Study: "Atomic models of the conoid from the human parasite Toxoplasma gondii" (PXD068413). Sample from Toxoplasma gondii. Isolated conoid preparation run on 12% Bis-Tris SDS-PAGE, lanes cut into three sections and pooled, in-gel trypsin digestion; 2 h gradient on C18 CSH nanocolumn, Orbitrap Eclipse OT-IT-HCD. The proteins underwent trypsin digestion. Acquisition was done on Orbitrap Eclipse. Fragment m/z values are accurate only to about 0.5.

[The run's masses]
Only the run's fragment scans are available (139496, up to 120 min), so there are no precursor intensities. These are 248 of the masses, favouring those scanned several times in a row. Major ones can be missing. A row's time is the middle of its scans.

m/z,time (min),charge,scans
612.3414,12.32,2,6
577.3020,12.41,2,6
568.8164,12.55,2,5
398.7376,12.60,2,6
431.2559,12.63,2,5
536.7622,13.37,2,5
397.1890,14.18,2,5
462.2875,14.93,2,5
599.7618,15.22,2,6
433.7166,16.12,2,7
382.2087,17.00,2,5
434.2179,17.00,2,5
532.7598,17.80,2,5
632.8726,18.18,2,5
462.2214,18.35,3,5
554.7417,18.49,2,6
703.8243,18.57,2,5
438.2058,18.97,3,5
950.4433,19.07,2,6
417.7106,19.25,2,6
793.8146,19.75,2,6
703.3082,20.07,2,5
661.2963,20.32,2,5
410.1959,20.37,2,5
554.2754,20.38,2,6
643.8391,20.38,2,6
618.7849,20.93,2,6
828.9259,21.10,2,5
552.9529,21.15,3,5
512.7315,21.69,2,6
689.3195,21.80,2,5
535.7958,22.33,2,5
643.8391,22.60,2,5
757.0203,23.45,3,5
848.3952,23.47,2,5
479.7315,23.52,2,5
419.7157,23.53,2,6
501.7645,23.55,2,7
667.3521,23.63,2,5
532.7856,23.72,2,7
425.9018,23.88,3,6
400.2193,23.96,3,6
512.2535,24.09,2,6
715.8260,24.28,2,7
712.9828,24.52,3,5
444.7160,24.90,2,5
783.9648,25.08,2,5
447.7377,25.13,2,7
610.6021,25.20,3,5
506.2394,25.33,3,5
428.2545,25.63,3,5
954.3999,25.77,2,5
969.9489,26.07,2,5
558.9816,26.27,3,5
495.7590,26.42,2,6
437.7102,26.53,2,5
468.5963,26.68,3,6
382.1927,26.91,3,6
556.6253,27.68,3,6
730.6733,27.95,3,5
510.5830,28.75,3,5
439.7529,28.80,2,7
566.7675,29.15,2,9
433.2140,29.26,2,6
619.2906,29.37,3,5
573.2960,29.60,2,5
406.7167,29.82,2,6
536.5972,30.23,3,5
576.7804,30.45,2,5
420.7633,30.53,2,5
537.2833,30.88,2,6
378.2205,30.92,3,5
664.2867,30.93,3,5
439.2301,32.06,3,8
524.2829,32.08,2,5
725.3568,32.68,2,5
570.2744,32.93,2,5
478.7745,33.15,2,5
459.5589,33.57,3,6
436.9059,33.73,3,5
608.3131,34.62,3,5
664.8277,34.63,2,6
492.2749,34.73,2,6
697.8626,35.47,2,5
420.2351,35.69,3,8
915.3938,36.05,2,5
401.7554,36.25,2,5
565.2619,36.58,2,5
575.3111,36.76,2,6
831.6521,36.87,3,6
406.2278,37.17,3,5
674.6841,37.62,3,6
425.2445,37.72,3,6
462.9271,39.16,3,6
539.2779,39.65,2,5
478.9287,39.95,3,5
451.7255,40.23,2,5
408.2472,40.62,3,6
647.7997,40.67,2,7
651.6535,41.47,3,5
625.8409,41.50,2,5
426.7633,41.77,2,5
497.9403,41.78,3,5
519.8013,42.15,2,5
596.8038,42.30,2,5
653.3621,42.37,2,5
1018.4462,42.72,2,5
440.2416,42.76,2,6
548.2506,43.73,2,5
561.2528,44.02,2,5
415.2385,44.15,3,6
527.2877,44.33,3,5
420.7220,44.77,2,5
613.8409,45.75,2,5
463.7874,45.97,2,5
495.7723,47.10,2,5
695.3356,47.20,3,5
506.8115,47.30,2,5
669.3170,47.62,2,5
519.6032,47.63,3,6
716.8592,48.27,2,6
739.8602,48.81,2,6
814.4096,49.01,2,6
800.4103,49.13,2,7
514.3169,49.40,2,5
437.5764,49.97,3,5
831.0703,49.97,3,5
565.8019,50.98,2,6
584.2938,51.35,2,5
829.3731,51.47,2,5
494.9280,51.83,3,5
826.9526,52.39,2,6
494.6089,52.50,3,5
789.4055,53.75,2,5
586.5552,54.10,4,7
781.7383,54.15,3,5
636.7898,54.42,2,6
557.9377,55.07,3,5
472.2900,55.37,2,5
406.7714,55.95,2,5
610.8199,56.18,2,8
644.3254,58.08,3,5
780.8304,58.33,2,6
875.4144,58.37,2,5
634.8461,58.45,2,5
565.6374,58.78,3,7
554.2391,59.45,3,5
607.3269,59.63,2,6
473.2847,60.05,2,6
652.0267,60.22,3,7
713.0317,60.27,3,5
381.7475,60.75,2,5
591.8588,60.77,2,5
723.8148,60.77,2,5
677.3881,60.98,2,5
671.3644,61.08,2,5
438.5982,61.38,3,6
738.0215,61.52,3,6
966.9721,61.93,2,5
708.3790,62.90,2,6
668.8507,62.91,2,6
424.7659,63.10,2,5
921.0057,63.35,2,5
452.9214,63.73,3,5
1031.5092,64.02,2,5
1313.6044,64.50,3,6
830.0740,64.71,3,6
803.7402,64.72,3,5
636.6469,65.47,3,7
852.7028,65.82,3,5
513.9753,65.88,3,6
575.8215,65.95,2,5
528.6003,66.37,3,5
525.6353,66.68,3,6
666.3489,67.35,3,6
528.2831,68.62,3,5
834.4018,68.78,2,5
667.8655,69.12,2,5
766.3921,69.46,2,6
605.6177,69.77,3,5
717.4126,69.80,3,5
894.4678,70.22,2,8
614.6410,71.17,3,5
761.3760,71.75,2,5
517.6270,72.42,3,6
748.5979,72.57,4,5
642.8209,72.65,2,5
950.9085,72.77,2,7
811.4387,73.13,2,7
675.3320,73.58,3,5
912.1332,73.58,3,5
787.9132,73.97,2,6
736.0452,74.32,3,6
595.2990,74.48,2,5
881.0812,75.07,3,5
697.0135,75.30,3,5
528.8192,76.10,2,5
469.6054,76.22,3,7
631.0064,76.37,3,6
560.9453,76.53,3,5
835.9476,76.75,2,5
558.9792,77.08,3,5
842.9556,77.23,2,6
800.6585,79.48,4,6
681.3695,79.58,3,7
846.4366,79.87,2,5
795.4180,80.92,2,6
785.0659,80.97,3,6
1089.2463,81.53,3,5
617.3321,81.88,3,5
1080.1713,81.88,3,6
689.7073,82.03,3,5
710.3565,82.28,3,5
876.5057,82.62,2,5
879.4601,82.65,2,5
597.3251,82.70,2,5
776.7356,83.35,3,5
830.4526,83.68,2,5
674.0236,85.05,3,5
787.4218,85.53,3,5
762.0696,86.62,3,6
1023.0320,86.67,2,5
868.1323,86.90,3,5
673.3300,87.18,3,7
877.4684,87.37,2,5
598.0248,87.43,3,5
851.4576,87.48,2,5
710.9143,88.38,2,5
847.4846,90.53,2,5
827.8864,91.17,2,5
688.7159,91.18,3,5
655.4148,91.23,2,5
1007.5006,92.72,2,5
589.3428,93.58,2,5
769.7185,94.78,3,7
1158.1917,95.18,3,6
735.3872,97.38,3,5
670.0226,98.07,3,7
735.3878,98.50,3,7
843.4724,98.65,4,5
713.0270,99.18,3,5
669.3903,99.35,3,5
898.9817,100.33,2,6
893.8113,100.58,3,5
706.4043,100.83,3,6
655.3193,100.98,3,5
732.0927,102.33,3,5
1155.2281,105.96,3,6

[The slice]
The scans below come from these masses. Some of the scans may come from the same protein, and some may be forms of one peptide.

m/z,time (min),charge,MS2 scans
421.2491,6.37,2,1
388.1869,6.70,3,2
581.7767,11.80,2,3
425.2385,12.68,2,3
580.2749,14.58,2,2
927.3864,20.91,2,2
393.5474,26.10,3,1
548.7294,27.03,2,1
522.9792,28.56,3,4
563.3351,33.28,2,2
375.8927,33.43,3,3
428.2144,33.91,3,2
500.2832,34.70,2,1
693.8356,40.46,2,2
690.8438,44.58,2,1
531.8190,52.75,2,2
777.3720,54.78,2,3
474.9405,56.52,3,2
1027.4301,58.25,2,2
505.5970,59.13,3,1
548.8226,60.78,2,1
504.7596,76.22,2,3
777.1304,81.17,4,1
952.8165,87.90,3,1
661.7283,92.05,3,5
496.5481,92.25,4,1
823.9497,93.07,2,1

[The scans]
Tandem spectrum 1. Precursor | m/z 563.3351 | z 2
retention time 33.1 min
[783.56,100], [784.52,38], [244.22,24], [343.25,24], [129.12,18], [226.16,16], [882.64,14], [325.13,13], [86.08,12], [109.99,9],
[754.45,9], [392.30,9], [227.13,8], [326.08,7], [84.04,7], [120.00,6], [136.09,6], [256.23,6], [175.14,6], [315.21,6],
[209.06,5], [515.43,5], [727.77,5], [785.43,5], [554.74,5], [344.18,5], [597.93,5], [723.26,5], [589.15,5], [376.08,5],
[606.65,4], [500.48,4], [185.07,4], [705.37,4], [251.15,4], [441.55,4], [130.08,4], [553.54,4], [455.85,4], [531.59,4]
Fragment ions: 175.14 [y1+ +R]; 500.48 [y4+ +VII]; 783.56 [y7+ +PGE]; 392.30 [y7++]; 882.64 [y8+ +V]; 244.22 [b2+ +DK]; 343.25 [b3+ +V]; 226.16 [b2-H2O+]; 325.13 [b3-H2O+]; 86.08 [imm(L/I)]; 784.52 [y7+ isotope]
Possible sequences:
#1 DKVPGEVIIR (99%)
Protein: a variant or close relative of Rhoptry protein 4 (ROP4, Q5Y808)

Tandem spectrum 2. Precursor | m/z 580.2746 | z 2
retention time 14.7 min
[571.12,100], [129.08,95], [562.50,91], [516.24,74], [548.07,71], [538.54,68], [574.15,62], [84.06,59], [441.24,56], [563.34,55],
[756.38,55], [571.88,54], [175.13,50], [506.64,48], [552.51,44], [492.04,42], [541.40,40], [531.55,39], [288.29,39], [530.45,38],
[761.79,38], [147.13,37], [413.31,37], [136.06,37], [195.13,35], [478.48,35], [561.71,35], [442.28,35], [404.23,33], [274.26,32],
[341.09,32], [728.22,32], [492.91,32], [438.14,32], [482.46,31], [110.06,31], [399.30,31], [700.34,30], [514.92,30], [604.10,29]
Fragment ions: nothing assigned
Possible sequences: unknown

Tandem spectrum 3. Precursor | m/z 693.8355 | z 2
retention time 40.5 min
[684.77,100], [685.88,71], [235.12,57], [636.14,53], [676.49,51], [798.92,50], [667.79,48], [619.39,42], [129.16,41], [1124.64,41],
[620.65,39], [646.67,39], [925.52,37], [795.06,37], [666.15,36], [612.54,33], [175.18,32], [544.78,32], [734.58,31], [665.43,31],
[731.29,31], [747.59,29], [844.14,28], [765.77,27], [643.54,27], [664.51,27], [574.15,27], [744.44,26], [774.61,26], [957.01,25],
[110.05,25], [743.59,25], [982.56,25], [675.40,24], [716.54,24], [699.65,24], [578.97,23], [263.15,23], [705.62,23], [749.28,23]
Fragment ions: 175.18 [y1+ +R]; 925.52 [y9+]; 982.56 [y10+ +G]; 1124.64 [y12+ +AA]; 263.15 [b2+ +VY]; 235.12 [a2+]; 636.14 [y6+ or b7+]; 684.77 [prec-H2O++]
Possible sequences:
#1 VYAAGSSDFGVTGR (90%)
Protein: Regulator of chromosome condensation (RCC1) repeat-containing protein (TGME49_236250, S8EWB5)

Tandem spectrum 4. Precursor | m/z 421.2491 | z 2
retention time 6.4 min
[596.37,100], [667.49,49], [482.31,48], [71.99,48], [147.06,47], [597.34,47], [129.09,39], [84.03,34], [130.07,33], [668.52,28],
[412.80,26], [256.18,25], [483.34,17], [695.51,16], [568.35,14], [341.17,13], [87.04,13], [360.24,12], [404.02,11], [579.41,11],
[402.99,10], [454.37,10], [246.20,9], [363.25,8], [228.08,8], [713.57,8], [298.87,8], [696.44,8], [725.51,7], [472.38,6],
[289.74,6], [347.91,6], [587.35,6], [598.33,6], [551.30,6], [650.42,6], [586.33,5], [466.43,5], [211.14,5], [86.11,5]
Fragment ions: 147.06 [y1+ +K]; 246.20 [y2+ +V]; 360.24 [y3+ +N]; 586.33 [y5+ +PE]; 256.18 [b2+ +RV]; 482.31 [b4+ +PE]; 596.37 [b5+ +N]; 298.87 [b5++]; 695.51 [b6+ +V]; 472.38 [y4-NH3+]; 129.09 [a1+]; 228.08 [a2+ or y2-H2O+]; 568.35 [y5-H2O+ or a5+]; 71.99 [imm(V)]; 483.34 [b4+ isotope]; 597.34 [b5+ isotope]; 696.44 [b6+ isotope]
Possible sequences:
#1 RVPENVK (75%)
Protein: Rhoptry protein 4 (ROP4, Q5Y808), if the peptide is right

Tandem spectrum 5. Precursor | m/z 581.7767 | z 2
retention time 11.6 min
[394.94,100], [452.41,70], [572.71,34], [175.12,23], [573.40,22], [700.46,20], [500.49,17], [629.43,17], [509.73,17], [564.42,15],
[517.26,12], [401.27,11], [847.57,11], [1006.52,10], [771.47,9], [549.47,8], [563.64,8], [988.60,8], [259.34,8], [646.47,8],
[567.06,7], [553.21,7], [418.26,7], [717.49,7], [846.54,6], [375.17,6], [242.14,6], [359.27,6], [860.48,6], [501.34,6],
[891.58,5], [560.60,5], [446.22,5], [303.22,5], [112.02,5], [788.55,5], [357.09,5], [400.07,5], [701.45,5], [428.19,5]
Fragment ions: 175.12 [y1+ +R]; 717.49 [y6+]; 359.27 [y6++]; 788.55 [y7+ +A]; 394.94 [y7++]; 452.41 [y8++ +D]; 509.73 [y9++ +D]; 375.17 [b4+]; 446.22 [b5+ +A]; 988.60 [b10+]; 401.27 [y3-NH3+]; 500.49 [y4-NH3+]; 629.43 [y5-NH3+]; 700.46 [y6-NH3+]; 771.47 [y7-NH3+]; 242.14 [b3-H2O+]; 357.09 [b4-H2O+]; 428.19 [b5-H2O+]; 517.26 [b6+ or y4+]; 572.71 [prec-H2O++]; 501.34 [y4-NH3+ isotope]; 701.45 [y6-NH3+ isotope]
Possible sequences:
#1 GSDDAAEVSRR (99%)
Protein: Rhoptry protein 4 (ROP4, Q5Y808)

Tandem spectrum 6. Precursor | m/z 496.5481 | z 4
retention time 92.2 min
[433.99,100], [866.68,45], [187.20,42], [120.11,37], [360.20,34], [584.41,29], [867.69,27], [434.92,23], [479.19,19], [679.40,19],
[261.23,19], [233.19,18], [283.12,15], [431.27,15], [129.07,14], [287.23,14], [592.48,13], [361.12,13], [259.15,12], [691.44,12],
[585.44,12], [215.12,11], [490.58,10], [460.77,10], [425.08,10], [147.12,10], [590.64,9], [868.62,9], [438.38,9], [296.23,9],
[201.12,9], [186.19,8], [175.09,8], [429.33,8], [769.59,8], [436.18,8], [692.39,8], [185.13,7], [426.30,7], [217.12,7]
Fragment ions: 147.12 [y1+ +K]; 584.41 [y5+]; 769.59 [y7+ +GK]; 866.68 [y8+ +P]; 433.99 [y8++]; 490.58 [y9++ +I]; 590.64 [y11++ +VT]; 261.23 [b2+ +FL]; 429.33 [b4+ +AP]; 691.44 [b6+ +FD]; 129.07 [y1-H2O+]; 233.19 [a2+]; 120.11 [imm(F)]; 585.44 [y5+ isotope]; 867.69 [y8+ isotope]
Possible sequences:
#1 FLAPFDLVTIPGKPLVQK (99%)
Protein: Rhoptry protein 4 (ROP4, Q5Y808)

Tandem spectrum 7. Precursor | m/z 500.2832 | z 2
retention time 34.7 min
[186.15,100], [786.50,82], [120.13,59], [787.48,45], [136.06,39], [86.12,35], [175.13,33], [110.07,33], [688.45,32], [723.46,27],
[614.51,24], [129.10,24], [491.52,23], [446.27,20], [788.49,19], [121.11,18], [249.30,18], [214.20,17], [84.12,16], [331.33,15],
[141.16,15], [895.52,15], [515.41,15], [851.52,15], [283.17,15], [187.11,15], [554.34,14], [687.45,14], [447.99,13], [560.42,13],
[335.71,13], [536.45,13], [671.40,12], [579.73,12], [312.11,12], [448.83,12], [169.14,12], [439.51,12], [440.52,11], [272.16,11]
Fragment ions: 175.13 [y1+ +R]; 515.41 [y4+ +QLV]; 614.51 [y5+ +V]; 786.50 [y7+ +GD]; 214.20 [b2+ +NV]; 186.15 [a2+]; 491.52 [prec-H2O++]; 86.12 [imm(L/I)]; 787.48 [y7+ isotope]
Possible sequences:
#1 NVGDVQLVR (95%)
Protein: PhoD-like phosphatase metallophosphatase domain-containing protein (TGME49_252380, S8GTI2)

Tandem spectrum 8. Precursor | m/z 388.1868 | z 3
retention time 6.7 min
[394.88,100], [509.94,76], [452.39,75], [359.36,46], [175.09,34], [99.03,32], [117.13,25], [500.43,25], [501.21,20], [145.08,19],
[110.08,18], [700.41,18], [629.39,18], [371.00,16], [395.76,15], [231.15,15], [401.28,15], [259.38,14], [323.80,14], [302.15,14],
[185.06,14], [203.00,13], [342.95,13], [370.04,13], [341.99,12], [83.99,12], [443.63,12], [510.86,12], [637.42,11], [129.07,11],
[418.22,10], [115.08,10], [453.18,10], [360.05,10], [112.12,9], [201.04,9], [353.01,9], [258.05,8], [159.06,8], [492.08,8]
The same neutral mass as scan 5, in a different charge state, but 5 min earlier. Recurring here: that scan's y1+, y6++, y7++, y8++ and y9++.
Fragment ions: 175.09 [y1+ +R]; 418.22 [y3+ +SR]; 359.36 [y6++ +AEV]; 394.88 [y7++ +A]; 452.39 [y8++ +D]; 302.15 [y8+++]; 509.94 [y9++ +D]; 145.08 [b2+ +GS]; 401.28 [y3-NH3+]; 117.13 [a2+]; 259.38 [b6++ or y4++]; 323.80 [y5++ or b7++]
Possible sequences:
#1 GSDDAAEVSRR (99%)
Protein: Rhoptry protein 4 (ROP4, Q5Y808)

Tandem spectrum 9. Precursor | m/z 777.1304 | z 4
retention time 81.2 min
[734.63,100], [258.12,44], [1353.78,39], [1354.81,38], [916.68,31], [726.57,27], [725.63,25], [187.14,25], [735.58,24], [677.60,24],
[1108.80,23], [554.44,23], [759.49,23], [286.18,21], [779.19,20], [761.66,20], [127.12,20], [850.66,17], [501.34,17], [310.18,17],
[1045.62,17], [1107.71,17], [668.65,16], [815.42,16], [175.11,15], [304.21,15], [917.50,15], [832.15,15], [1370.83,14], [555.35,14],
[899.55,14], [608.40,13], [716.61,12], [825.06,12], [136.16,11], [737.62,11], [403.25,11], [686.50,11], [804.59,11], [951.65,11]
Fragment ions: 175.11 [y1+ +R]; 501.34 [y3+ +YY]; 815.42 [y6+ +NSL]; 916.68 [y7+ +T]; 1045.62 [y8+ +E]; 1370.83 [y11+ +PDL]; 286.18 [b2+ +VW]; 899.55 [y7-NH3+]; 258.12 [a2+]; 136.16 [imm(Y)]; 917.50 [y7+ isotope]
Possible sequences:
#1 VWPERPQPVFTEGDPPDLETNSLYYR (90%)
Protein: a variant or close relative of Rhoptry protein 4 (ROP4, Q5Y808)

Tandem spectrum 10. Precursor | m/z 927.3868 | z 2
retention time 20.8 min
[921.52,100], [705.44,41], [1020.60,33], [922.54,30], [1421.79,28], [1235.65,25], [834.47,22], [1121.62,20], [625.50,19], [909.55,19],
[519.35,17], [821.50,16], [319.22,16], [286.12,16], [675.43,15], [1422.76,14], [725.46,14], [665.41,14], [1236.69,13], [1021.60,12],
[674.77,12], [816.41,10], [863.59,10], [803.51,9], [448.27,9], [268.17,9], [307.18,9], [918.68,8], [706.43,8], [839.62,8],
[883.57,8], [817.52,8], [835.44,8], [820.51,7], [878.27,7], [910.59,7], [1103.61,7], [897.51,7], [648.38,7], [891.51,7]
Fragment ions: 319.22 [y3+ +GSR]; 448.27 [y4+ +E]; 519.35 [y5+ +A]; 648.38 [y6+ +E]; 705.44 [y7+ +G]; 921.52 [y9+ +SE]; 1020.60 [y10+ +V]; 1121.62 [y11+ +T]; 1235.65 [y12+ +N]; 1421.79 [y14+ +GE]; 1103.61 [y11-H2O+]; 286.12 [b3-H2O+]; 816.41 [b8-H2O+ or y8-H2O+]; 834.47 [y8+ or b8+]; 918.68 [prec-H2O++]; 706.43 [y7+ isotope]; 922.54 [y9+ isotope]; 1021.60 [y10+ isotope]; 1236.69 [y12+ isotope]; 1422.76 [y14+ isotope]
Possible sequences:
#1 DSTEGENTVSEGEAEGSR (99%)
Protein: Rhoptry protein 4 (ROP4, Q5Y808)

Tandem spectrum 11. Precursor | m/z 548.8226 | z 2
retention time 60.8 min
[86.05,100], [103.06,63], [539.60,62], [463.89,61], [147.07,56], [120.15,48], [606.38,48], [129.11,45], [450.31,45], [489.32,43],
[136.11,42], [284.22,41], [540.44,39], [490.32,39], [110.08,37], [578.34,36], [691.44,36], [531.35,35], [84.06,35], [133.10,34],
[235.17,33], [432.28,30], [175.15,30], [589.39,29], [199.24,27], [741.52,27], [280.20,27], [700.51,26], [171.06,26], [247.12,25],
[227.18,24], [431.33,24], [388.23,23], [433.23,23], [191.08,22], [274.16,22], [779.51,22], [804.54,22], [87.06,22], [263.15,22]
Fragment ions: nothing assigned
Possible sequences: no peptide assigned

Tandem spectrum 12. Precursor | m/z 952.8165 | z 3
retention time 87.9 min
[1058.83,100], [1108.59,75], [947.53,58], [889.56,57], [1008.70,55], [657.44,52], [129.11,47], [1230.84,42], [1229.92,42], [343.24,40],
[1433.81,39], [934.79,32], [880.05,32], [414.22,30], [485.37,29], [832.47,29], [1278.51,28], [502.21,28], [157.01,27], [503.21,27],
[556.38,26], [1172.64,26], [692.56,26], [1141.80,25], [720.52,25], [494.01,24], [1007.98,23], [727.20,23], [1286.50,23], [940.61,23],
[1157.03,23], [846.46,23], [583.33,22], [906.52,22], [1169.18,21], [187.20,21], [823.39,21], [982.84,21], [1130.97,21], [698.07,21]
Fragment ions: 343.24 [y3+ +PAR]; 414.22 [y4+ +A]; 485.37 [y5+ +A]; 556.38 [y6+ +A]; 657.44 [y7+ +T]; 1007.98 [y20++]; 1058.83 [y21++ +T]; 1172.64 [y23++ +EV]; 1229.92 [y24++ +N]; 1286.50 [y25++ +L]; 846.46 [b17-H2O++]; 129.11 [a2+]
Possible sequences:
#1 GVELNEVTSSGLTHGVEETFLTAAAPAR (90%)
Protein: PhoD-like phosphatase metallophosphatase domain-containing protein (TGME49_252380, S8GTI2)

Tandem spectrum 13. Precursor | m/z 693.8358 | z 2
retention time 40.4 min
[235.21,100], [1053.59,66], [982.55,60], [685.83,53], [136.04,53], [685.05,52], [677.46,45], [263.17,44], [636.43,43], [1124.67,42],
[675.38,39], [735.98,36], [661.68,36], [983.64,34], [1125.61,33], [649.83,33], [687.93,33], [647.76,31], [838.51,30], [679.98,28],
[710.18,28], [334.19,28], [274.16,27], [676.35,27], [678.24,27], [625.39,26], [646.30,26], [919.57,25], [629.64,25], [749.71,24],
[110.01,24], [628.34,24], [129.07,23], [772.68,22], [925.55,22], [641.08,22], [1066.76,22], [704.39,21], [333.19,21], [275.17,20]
Same precursor as scan 3 and at about the same time. Shared peaks include scan 3's b2+, y9+, y10+ and y12+.
Fragment ions: 333.19 [y3+ +TGR]; 838.51 [y8+]; 925.55 [y9+ +S]; 982.55 [y10+ +G]; 1053.59 [y11+ +A]; 1124.67 [y12+ +A]; 263.17 [b2+ +VY]; 334.19 [b3+ +A]; 235.21 [a2+]; 636.43 [y6+ or b7+]; 685.05 [prec-H2O++]; 136.04 [imm(Y)]; 983.64 [y10+ isotope]; 1125.61 [y12+ isotope]
Possible sequences:
#1 VYAAGSSDFGVTGR (99%)
Protein: Regulator of chromosome condensation (RCC1) repeat-containing protein (TGME49_236250, S8EWB5)

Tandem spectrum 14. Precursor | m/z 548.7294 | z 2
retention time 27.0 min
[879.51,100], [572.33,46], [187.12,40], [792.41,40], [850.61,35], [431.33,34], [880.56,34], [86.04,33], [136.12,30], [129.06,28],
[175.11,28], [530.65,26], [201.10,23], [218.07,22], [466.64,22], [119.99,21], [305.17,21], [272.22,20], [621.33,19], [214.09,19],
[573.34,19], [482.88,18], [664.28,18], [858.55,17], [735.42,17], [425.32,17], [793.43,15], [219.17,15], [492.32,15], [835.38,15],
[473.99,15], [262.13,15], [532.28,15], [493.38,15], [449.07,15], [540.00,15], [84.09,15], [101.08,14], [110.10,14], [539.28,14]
Fragment ions: 175.11 [y1+ +R]; 262.13 [y2+ +S]; 425.32 [y3+ +Y]; 572.33 [y4+ +F]; 735.42 [y5+ +Y]; 792.41 [y6+ +G]; 879.51 [y7+ +S]; 218.07 [b2+ +GC(cam)]; 305.17 [b3+ +S]; 835.38 [b7+]; 540.00 [prec-H2O++]; 119.99 [imm(F)]; 136.12 [imm(Y)]; 573.34 [y4+ isotope]; 793.43 [y6+ isotope]; 880.56 [y7+ isotope]
Possible sequences:
#1 GC(cam)SGYFYSR (99%)
Protein: Uncharacterized protein (TGME49_221295, S8F7W0)

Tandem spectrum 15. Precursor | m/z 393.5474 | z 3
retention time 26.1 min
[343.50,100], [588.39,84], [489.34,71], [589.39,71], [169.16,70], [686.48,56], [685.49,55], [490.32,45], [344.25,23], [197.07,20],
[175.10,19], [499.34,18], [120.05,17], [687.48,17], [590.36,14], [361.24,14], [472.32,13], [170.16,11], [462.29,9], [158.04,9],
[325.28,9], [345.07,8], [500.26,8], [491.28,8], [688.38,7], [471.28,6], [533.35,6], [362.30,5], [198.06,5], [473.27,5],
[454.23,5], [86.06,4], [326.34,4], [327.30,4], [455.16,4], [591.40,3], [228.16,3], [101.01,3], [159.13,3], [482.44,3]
Fragment ions: nothing assigned
Possible sequences: no peptide assigned

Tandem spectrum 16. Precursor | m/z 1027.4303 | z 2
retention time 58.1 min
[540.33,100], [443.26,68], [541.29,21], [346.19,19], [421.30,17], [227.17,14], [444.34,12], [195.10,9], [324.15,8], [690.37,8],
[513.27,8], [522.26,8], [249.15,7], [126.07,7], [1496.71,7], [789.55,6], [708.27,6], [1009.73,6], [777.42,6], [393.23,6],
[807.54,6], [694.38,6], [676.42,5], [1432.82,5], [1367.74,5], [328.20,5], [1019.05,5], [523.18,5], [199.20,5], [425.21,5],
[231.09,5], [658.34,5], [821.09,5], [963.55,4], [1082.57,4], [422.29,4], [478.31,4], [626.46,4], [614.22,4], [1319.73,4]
Fragment ions: 249.15 [y2+ +ET]; 443.26 [y4+ +PP]; 540.33 [y5+ +P]; 421.30 [b4+]; 694.38 [b7+ +DGT]; 807.54 [b8+ +L]; 1367.74 [b14+]; 231.09 [y2-H2O+]; 328.20 [y3-H2O+]; 425.21 [y4-H2O+]; 522.26 [y5-H2O+]; 676.42 [b7-H2O+]; 789.55 [b8-H2O+]; 1496.71 [b15-H2O+]; 393.23 [a4+]; 346.19 [y3+ or b3-H2O+]; 422.29 [b4+ isotope]; 444.34 [y4+ isotope]; 541.29 [y5+ isotope]
Possible sequences:
#1 LYSGDGTLTGGDDDM(ox)PPPET (90%)
Protein: a variant or close relative of Rhoptry protein 4 (ROP4, Q5Y808)

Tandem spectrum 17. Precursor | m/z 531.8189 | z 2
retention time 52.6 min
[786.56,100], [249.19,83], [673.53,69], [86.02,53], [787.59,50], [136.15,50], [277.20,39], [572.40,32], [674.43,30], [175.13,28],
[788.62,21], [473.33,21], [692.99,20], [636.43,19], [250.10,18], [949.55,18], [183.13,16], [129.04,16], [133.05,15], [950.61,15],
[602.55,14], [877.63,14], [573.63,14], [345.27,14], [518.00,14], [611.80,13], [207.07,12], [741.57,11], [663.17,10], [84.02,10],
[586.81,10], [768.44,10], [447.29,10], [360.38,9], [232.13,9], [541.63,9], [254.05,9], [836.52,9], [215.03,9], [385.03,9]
Fragment ions: 175.13 [y1+ +R]; 345.27 [y3+ +AV]; 473.33 [y4+ +Q]; 572.40 [y5+ +V]; 673.53 [y6+ +T]; 786.56 [y7+ +L]; 949.55 [y8+ +Y]; 277.20 [b2+ +LY]; 249.19 [a2+]; 136.15 [imm(Y)]; 674.43 [y6+ isotope]; 787.59 [y7+ isotope]
Possible sequences:
#1 LYLTVQAVR (98%)
Protein: Rhoptry protein 4 (ROP4, Q5Y808)

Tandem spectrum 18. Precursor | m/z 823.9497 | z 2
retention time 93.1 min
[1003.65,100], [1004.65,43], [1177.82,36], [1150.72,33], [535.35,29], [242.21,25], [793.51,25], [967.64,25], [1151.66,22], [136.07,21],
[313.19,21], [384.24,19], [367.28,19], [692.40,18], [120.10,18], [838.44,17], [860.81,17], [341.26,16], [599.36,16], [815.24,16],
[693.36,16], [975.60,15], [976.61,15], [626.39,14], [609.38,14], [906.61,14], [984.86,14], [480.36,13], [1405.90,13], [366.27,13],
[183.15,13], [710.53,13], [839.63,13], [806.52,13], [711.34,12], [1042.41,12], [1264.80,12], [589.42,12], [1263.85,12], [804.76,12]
Fragment ions: 692.40 [y6+]; 793.51 [y7+ +T]; 906.61 [y8+ +L]; 1003.65 [y9+ +P]; 1150.72 [y10+ +F]; 1263.85 [y11+ +L]; 1405.90 [y13+ +AA]; 242.21 [b2+ +QL]; 313.19 [b3+ +A]; 384.24 [b4+ +A]; 366.27 [b4-H2O+]; 367.28 [b4-NH3+]; 480.36 [b5-NH3+]; 626.39 [b6-H2O+]; 815.24 [prec-H2O++]; 120.10 [imm(F)]; 1004.65 [y9+ isotope]; 1151.66 [y10+ isotope]
Possible sequences:
#1 QLAALFPLTPEFSGR (99%)
Protein: IMP4 family U3 small nucleolar ribonucleoprotein (snoRNP), putative (TGME49_251600, A0A125YT54)

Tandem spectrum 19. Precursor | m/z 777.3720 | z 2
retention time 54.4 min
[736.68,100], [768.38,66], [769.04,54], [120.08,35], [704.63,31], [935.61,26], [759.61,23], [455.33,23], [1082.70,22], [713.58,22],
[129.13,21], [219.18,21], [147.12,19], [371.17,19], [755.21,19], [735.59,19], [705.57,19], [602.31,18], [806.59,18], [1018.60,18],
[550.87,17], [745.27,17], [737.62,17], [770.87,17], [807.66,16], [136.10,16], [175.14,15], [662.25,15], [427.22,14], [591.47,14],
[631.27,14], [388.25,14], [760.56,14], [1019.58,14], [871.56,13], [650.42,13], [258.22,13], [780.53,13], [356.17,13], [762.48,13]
Fragment ions: 147.12 [y1+ +K]; 388.25 [y3+ +LQ]; 735.59 [y6+ +M(ox)AE]; 806.59 [y7+ +A]; 935.61 [y8+ +E]; 1082.70 [y9+ +M(ox)]; 713.58 [y12++ +PFV]; 258.22 [y2-NH3+]; 704.63 [y12-H2O++]; 356.17 [b3-NH3+]; 455.33 [b4-NH3+]; 602.31 [b5-NH3+]; 591.47 [a5+ or y10++]; 768.38 [prec-H2O++]; 120.08 [imm(F)]
Possible sequences:
#1 QPFVM(ox)EAM(ox)AELQK (99%)
Protein: Uncharacterized protein (TGME49_221295, S8F7W0)

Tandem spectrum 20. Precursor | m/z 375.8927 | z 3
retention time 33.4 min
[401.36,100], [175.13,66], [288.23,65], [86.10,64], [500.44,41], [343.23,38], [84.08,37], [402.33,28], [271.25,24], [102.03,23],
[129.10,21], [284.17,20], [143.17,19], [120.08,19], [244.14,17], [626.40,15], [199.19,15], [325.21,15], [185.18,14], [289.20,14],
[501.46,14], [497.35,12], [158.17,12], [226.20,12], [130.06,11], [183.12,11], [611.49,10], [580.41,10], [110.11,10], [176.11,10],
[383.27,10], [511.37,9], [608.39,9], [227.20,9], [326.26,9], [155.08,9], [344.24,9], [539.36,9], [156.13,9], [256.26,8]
The same neutral mass as scan 1, at another charge and at about the same time. Shared peaks include that scan's b2+, b3+, y1+ and y4+.
Fragment ions: 175.13 [y1+ +R]; 288.23 [y2+ +I]; 401.36 [y3+ +I]; 500.44 [y4+ +V]; 244.14 [b2+ +DK]; 343.23 [b3+ +V]; 497.35 [b5+ +PG]; 626.40 [b6+ +E]; 158.17 [y1-NH3+]; 271.25 [y2-NH3+]; 226.20 [b2-H2O+]; 325.21 [b3-H2O+]; 608.39 [b6-H2O+]; 383.27 [y3-H2O+ or y7-H2O++]; 86.10 [imm(L/I)]; 402.33 [y3+ isotope]; 501.46 [y4+ isotope]
Possible sequences:
#1 DKVPGEVIIR (99%)
Protein: a variant or close relative of Rhoptry protein 4 (ROP4, Q5Y808)

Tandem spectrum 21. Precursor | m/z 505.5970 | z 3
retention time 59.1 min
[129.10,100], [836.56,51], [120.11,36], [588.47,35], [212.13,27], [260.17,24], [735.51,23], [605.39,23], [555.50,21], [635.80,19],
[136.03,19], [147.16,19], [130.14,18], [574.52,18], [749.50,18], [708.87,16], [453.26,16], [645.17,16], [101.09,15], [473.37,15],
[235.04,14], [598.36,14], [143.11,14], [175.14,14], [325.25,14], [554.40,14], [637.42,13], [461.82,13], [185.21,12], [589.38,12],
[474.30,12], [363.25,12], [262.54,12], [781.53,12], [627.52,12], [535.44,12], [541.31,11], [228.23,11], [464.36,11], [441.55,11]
Fragment ions: 175.14 [y1+ +R]; 260.17 [y5++]; 143.11 [b2++ +KR]; 781.53 [b6+]; 101.09 [a1+]
Possible sequences:
#1 KRQRPDQSASGER (55%)
Protein: POPLD (NUC188) domain-containing protein (TGME49_254730, S8GSX5), if the peptide is right

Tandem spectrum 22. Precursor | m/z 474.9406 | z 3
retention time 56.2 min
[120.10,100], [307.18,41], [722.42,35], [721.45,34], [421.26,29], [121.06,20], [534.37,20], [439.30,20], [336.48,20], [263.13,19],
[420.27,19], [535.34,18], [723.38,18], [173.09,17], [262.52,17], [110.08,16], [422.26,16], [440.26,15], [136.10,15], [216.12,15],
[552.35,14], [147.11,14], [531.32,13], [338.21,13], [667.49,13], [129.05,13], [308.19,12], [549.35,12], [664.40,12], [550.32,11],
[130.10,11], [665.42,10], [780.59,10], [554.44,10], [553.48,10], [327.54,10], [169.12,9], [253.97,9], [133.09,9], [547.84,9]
Fragment ions: 147.11 [y1+ +K]; 554.44 [y5+]; 667.49 [y6+ +L]; 780.59 [y7+ +L]; 547.84 [y10++ +SNI]; 216.12 [b2+ +SQ]; 129.05 [y1-H2O+]; 110.08 [imm(H)]
Possible sequences:
#1 SQISNILLHVNGK (90%)
Protein: Uncharacterized protein (TGME49_221295, S8F7W0)

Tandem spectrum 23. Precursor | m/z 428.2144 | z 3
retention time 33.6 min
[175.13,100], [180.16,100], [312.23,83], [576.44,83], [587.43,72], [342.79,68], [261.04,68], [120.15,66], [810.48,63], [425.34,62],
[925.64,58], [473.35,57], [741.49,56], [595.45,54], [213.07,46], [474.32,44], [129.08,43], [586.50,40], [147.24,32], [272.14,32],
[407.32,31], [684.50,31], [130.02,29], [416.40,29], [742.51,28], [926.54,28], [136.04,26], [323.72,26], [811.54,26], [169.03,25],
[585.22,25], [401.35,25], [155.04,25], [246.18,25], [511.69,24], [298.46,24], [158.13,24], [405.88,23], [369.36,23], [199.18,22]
Fragment ions: 175.13 [y1+ +R]; 416.40 [y3+ +LK]; 576.44 [y4+ +C(cam)]; 810.48 [y6+ +SF]; 405.88 [y6++]; 925.64 [y7+ +D]; 511.69 [y8++ +P]; 585.22 [y9++ +M(ox)]; 473.35 [b4+]; 158.13 [y1-NH3+]; 425.34 [b7-H2O++]; 120.15 [imm(F)]; 811.54 [y6+ isotope]; 926.54 [y7+ isotope]
Possible sequences:
#1 IM(ox)PDSFC(cam)LKR (99%)
Protein: Rhoptry protein 4 (ROP4, Q5Y808)

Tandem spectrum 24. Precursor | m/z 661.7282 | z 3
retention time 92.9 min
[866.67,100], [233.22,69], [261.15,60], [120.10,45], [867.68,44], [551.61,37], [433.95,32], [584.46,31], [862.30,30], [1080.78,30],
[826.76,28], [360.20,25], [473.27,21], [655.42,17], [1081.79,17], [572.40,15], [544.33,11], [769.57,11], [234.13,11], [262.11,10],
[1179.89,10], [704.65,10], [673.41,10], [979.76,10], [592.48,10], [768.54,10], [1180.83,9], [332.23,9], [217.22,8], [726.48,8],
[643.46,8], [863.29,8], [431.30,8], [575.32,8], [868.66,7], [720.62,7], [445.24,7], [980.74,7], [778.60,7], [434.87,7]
Same neutral mass as scan 6, in a different charge state. The peaks in common include scan 6's b2+, y5+, y7+, y8+ and y8++.
Fragment ions: 584.46 [y5+]; 769.57 [y7+ +GK]; 866.67 [y8+ +P]; 433.95 [y8++]; 979.76 [y9+ +I]; 1080.78 [y10+ +T]; 1179.89 [y11+ +V]; 704.65 [y13++ +DL]; 826.76 [y15++ +PF]; 551.61 [y15+++]; 862.30 [y16++ +A]; 575.32 [y16+++]; 261.15 [b2+ +FL]; 332.23 [b3+ +A]; 673.41 [b6-H2O+]; 233.22 [a2+]; 120.10 [imm(F)]; 867.68 [y8+ isotope]; 980.74 [y9+ isotope]; 1081.79 [y10+ isotope]; 1180.83 [y11+ isotope]
Possible sequences:
#1 FLAPFDLVTIPGKPLVQK (99%)
Protein: Rhoptry protein 4 (ROP4, Q5Y808)

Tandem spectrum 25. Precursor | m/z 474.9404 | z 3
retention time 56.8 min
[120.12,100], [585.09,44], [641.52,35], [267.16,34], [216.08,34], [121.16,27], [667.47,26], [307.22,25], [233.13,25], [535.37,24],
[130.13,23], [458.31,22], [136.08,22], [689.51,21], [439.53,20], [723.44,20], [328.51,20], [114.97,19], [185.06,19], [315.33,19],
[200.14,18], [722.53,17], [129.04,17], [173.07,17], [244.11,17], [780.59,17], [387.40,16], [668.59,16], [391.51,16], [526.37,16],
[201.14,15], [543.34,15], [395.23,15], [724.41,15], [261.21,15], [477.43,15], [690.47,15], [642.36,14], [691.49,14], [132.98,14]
The same precursor as scan 22. The peaks in common include scan 22's b2+, y6+ and y7+.
Fragment ions: 667.47 [y6+]; 780.59 [y7+ +L]; 216.08 [b2+ +SQ]; 129.04 [y1-H2O+]; 130.13 [y1-NH3+]
Possible sequences:
#1 SQISNILLHVNGK (90%)
Protein: Uncharacterized protein (TGME49_221295, S8F7W0)

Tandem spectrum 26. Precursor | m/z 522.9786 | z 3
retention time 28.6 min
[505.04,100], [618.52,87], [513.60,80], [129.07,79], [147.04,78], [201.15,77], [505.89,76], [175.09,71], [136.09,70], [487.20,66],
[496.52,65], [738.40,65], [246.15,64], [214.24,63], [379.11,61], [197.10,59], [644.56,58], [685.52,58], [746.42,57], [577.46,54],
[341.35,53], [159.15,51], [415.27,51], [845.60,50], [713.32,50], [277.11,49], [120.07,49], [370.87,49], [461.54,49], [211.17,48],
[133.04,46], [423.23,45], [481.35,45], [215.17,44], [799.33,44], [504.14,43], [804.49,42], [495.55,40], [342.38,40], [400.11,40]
Fragment ions: nothing assigned
Possible sequences: no confident match

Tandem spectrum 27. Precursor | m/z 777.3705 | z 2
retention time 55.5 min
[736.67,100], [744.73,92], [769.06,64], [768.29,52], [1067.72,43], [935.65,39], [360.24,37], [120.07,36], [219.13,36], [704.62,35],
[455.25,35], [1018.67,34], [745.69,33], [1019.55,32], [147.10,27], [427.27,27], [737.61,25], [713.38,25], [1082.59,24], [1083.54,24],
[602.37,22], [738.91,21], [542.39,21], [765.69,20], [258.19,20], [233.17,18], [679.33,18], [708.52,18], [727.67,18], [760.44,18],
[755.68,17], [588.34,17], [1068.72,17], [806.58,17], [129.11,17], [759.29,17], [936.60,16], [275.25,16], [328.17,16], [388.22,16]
Same precursor as scan 19. Recurring here: that scan's y1+, y3+, y7+, y8+, y9+ and y12++.
Fragment ions: 147.10 [y1+ +K]; 275.25 [y2+ +Q]; 388.22 [y3+ +L]; 588.34 [y5+ +AE]; 806.58 [y7+ +AM(ox)]; 935.65 [y8+ +E]; 1082.59 [y9+ +M(ox)]; 713.38 [y12++ +PFV]; 129.11 [y1-H2O+]; 258.19 [y2-NH3+]; 455.25 [b4-NH3+]; 602.37 [b5-NH3+]; 768.29 [prec-H2O++]; 120.07 [imm(F)]; 936.60 [y8+ isotope]
Possible sequences:
#1 QPFVM(ox)EAM(ox)AELQK (99%)
Protein: Uncharacterized protein (TGME49_221295, S8F7W0)

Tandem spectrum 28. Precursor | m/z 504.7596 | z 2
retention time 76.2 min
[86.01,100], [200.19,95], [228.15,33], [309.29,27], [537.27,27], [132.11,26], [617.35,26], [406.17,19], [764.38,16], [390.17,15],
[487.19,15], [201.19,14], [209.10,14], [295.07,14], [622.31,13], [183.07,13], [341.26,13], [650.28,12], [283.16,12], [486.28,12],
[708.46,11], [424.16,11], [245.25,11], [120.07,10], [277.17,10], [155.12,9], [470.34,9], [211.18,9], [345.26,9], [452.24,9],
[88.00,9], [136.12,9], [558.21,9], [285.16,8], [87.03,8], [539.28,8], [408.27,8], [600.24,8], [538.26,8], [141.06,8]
Fragment ions: 132.11 [y1+ +I]; 245.25 [y2+ +L]; 539.28 [y4+ +M(ox)M(ox)]; 228.15 [b2+ +NI]; 341.26 [b3+ +I]; 470.34 [b4+ +E]; 617.35 [b5+ +M(ox)]; 764.38 [b6+ +M(ox)]; 650.28 [y5-H2O+]; 211.18 [b2-NH3+]; 452.24 [b4-H2O+]; 600.24 [b5-NH3+]; 200.19 [a2+]; 86.01 [imm(L/I)]
Possible sequences:
#1 NIIEM(ox)M(ox)LI (99%)
Protein: H/ACA ribonucleoprotein complex subunit 2 (TGME49_236580, A0A125YFG8)

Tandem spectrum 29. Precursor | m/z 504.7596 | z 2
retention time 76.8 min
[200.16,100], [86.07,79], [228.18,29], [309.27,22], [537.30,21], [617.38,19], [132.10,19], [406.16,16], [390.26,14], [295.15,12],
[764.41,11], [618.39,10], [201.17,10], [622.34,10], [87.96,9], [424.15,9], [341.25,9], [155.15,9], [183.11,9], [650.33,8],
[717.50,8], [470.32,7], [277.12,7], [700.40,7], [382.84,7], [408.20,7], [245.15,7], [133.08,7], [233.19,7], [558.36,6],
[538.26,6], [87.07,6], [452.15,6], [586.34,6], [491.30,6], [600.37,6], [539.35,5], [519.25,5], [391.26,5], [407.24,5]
Same precursor as scan 28. The peaks in common include scan 28's b2+, b3+, b4+, b5+, b6+, y1+ and y2+.
Fragment ions: 132.10 [y1+ +I]; 245.15 [y2+ +L]; 228.18 [b2+ +NI]; 341.25 [b3+ +I]; 470.32 [b4+ +E]; 617.38 [b5+ +M(ox)]; 764.41 [b6+ +M(ox)]; 650.33 [y5-H2O+]; 600.37 [b5-NH3+]; 200.16 [a2+]; 86.07 [imm(L/I)]; 618.39 [b5+ isotope]
Possible sequences:
#1 NIIEM(ox)M(ox)LI (99%)
Protein: H/ACA ribonucleoprotein complex subunit 2 (TGME49_236580, A0A125YFG8)

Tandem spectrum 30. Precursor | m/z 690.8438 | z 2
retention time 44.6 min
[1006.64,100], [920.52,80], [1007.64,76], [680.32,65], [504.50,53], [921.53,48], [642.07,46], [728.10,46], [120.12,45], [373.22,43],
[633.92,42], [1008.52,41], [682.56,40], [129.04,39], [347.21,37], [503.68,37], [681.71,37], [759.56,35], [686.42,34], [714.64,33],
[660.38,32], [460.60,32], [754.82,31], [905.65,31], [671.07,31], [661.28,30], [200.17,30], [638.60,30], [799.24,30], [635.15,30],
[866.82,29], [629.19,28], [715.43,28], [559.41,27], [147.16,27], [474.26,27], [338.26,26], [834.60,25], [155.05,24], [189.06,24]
Fragment ions: 147.16 [y1+ +K]; 373.22 [y3+ +PE]; 474.26 [y4+ +T]; 920.52 [y8+]; 200.17 [b2+ +QA]; 347.21 [b3+ +F]; 129.04 [y1-H2O+]; 681.71 [prec-H2O++]; 120.12 [imm(F)]; 921.53 [y8+ isotope]
Possible sequences:
#1 QAFNPSVYTPEK (98%)
Protein: PhoD-like phosphatase metallophosphatase domain-containing protein (TGME49_252380, S8GTI2)

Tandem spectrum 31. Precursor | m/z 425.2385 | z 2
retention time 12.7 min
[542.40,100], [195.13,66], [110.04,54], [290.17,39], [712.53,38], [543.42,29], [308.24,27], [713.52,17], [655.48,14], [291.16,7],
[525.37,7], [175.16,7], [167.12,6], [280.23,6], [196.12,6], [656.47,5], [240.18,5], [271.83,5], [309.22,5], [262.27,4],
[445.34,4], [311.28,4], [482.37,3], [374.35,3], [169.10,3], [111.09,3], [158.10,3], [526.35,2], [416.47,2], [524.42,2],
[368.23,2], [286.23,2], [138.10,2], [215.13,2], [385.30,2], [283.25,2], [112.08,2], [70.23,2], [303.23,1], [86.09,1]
Fragment ions: 175.16 [y1+ +R]; 303.23 [y3+ +AG]; 374.35 [y4+ +A]; 445.34 [y5+ +A]; 542.40 [y6+ +P]; 271.83 [y6++]; 655.48 [y7+ +I]; 712.53 [y8+ +G]; 195.13 [b2+ +HG]; 308.24 [b3+ +I]; 158.10 [y1-NH3+]; 524.42 [y6-H2O+]; 525.37 [y6-NH3+]; 290.17 [b3-H2O+]; 167.12 [a2+]; 280.23 [a3+]; 416.47 [prec-H2O++]; 526.35 [y6-NH3+ isotope]; 543.42 [y6+ isotope]; 656.47 [y7+ isotope]; 713.52 [y8+ isotope]
Possible sequences:
#1 HGIPAAAGR (99%)
Protein: a variant or close relative of Rhoptry protein 4 (ROP4, Q5Y808)

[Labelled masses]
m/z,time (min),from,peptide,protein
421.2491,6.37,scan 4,RVPENVK (uncertain),"ROP4, if the peptide is right"
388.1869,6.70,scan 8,GSDDAAEVSRR,ROP4
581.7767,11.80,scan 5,GSDDAAEVSRR,ROP4
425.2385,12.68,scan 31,HGIPAAAGR,a variant or close relative of ROP4
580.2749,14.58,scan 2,unlabelled,-
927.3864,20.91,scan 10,DSTEGENTVSEGEAEGSR,ROP4
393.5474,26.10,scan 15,unlabelled,-
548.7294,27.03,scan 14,GC(cam)SGYFYSR,Uncharacterized protein (S8F7W0)
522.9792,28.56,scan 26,unlabelled,-
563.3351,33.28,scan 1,DKVPGEVIIR,a variant or close relative of ROP4
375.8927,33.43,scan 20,DKVPGEVIIR,a variant or close relative of ROP4
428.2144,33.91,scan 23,IM(ox)PDSFC(cam)LKR,ROP4
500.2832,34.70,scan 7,NVGDVQLVR,PhoD-like phosphatase metallophosphatase domain-containing protein (S8GTI2)
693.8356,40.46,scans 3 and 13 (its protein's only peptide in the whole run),VYAAGSSDFGVTGR,Regulator of chromosome condensation (RCC1) repeat-containing protein (S8EWB5) (rests on one peptide)
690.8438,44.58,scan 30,QAFNPSVYTPEK,PhoD-like phosphatase metallophosphatase domain-containing protein (S8GTI2)
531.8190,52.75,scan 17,LYLTVQAVR,ROP4
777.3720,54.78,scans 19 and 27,QPFVM(ox)EAM(ox)AELQK,Uncharacterized protein (S8F7W0)
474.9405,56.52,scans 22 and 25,SQISNILLHVNGK,Uncharacterized protein (S8F7W0)
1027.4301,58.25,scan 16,LYSGDGTLTGGDDDM(ox)PPPET,a variant or close relative of ROP4
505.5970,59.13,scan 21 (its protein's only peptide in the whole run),KRQRPDQSASGER (uncertain),"POPLD (NUC188) domain-containing protein (S8GSX5), if the peptide is right (rests on one peptide)"
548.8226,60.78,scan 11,unlabelled,-
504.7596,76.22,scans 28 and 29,NIIEM(ox)M(ox)LI,H/ACA ribonucleoprotein complex subunit 2 (A0A125YFG8)
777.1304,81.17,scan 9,VWPERPQPVFTEGDPPDLETNSLYYR,a variant or close relative of ROP4
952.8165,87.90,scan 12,GVELNEVTSSGLTHGVEETFLTAAAPAR,PhoD-like phosphatase metallophosphatase domain-containing protein (S8GTI2)
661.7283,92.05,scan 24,FLAPFDLVTIPGKPLVQK,ROP4
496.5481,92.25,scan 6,FLAPFDLVTIPGKPLVQK,ROP4
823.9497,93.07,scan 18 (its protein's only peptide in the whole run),QLAALFPLTPEFSGR,"IMP4 family U3 small nucleolar ribonucleoprotein (snoRNP), putative (A0A125YT54) (rests on one peptide)"

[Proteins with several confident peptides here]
- Scans 1, 5, 6, 8, 9, 10, 16, 17, 20, 23, 24 and 31: 9 peptides of Rhoptry protein 4 (ROP4, Q5Y808) or of its close relatives. Scan 4 may belong here too.
- Scans 7, 12 and 30: 3 peptides of PhoD-like phosphatase metallophosphatase domain-containing protein (TGME49_252380, S8GTI2). These scans cover residues 86-97, 562-589 and 620-628 of its 1222 residues.
- Scans 14, 19, 22, 25 and 27: 3 peptides of Uncharacterized protein (TGME49_221295, S8F7W0). These scans cover residues 29-41, 65-73 and 93-105 of its 196 residues.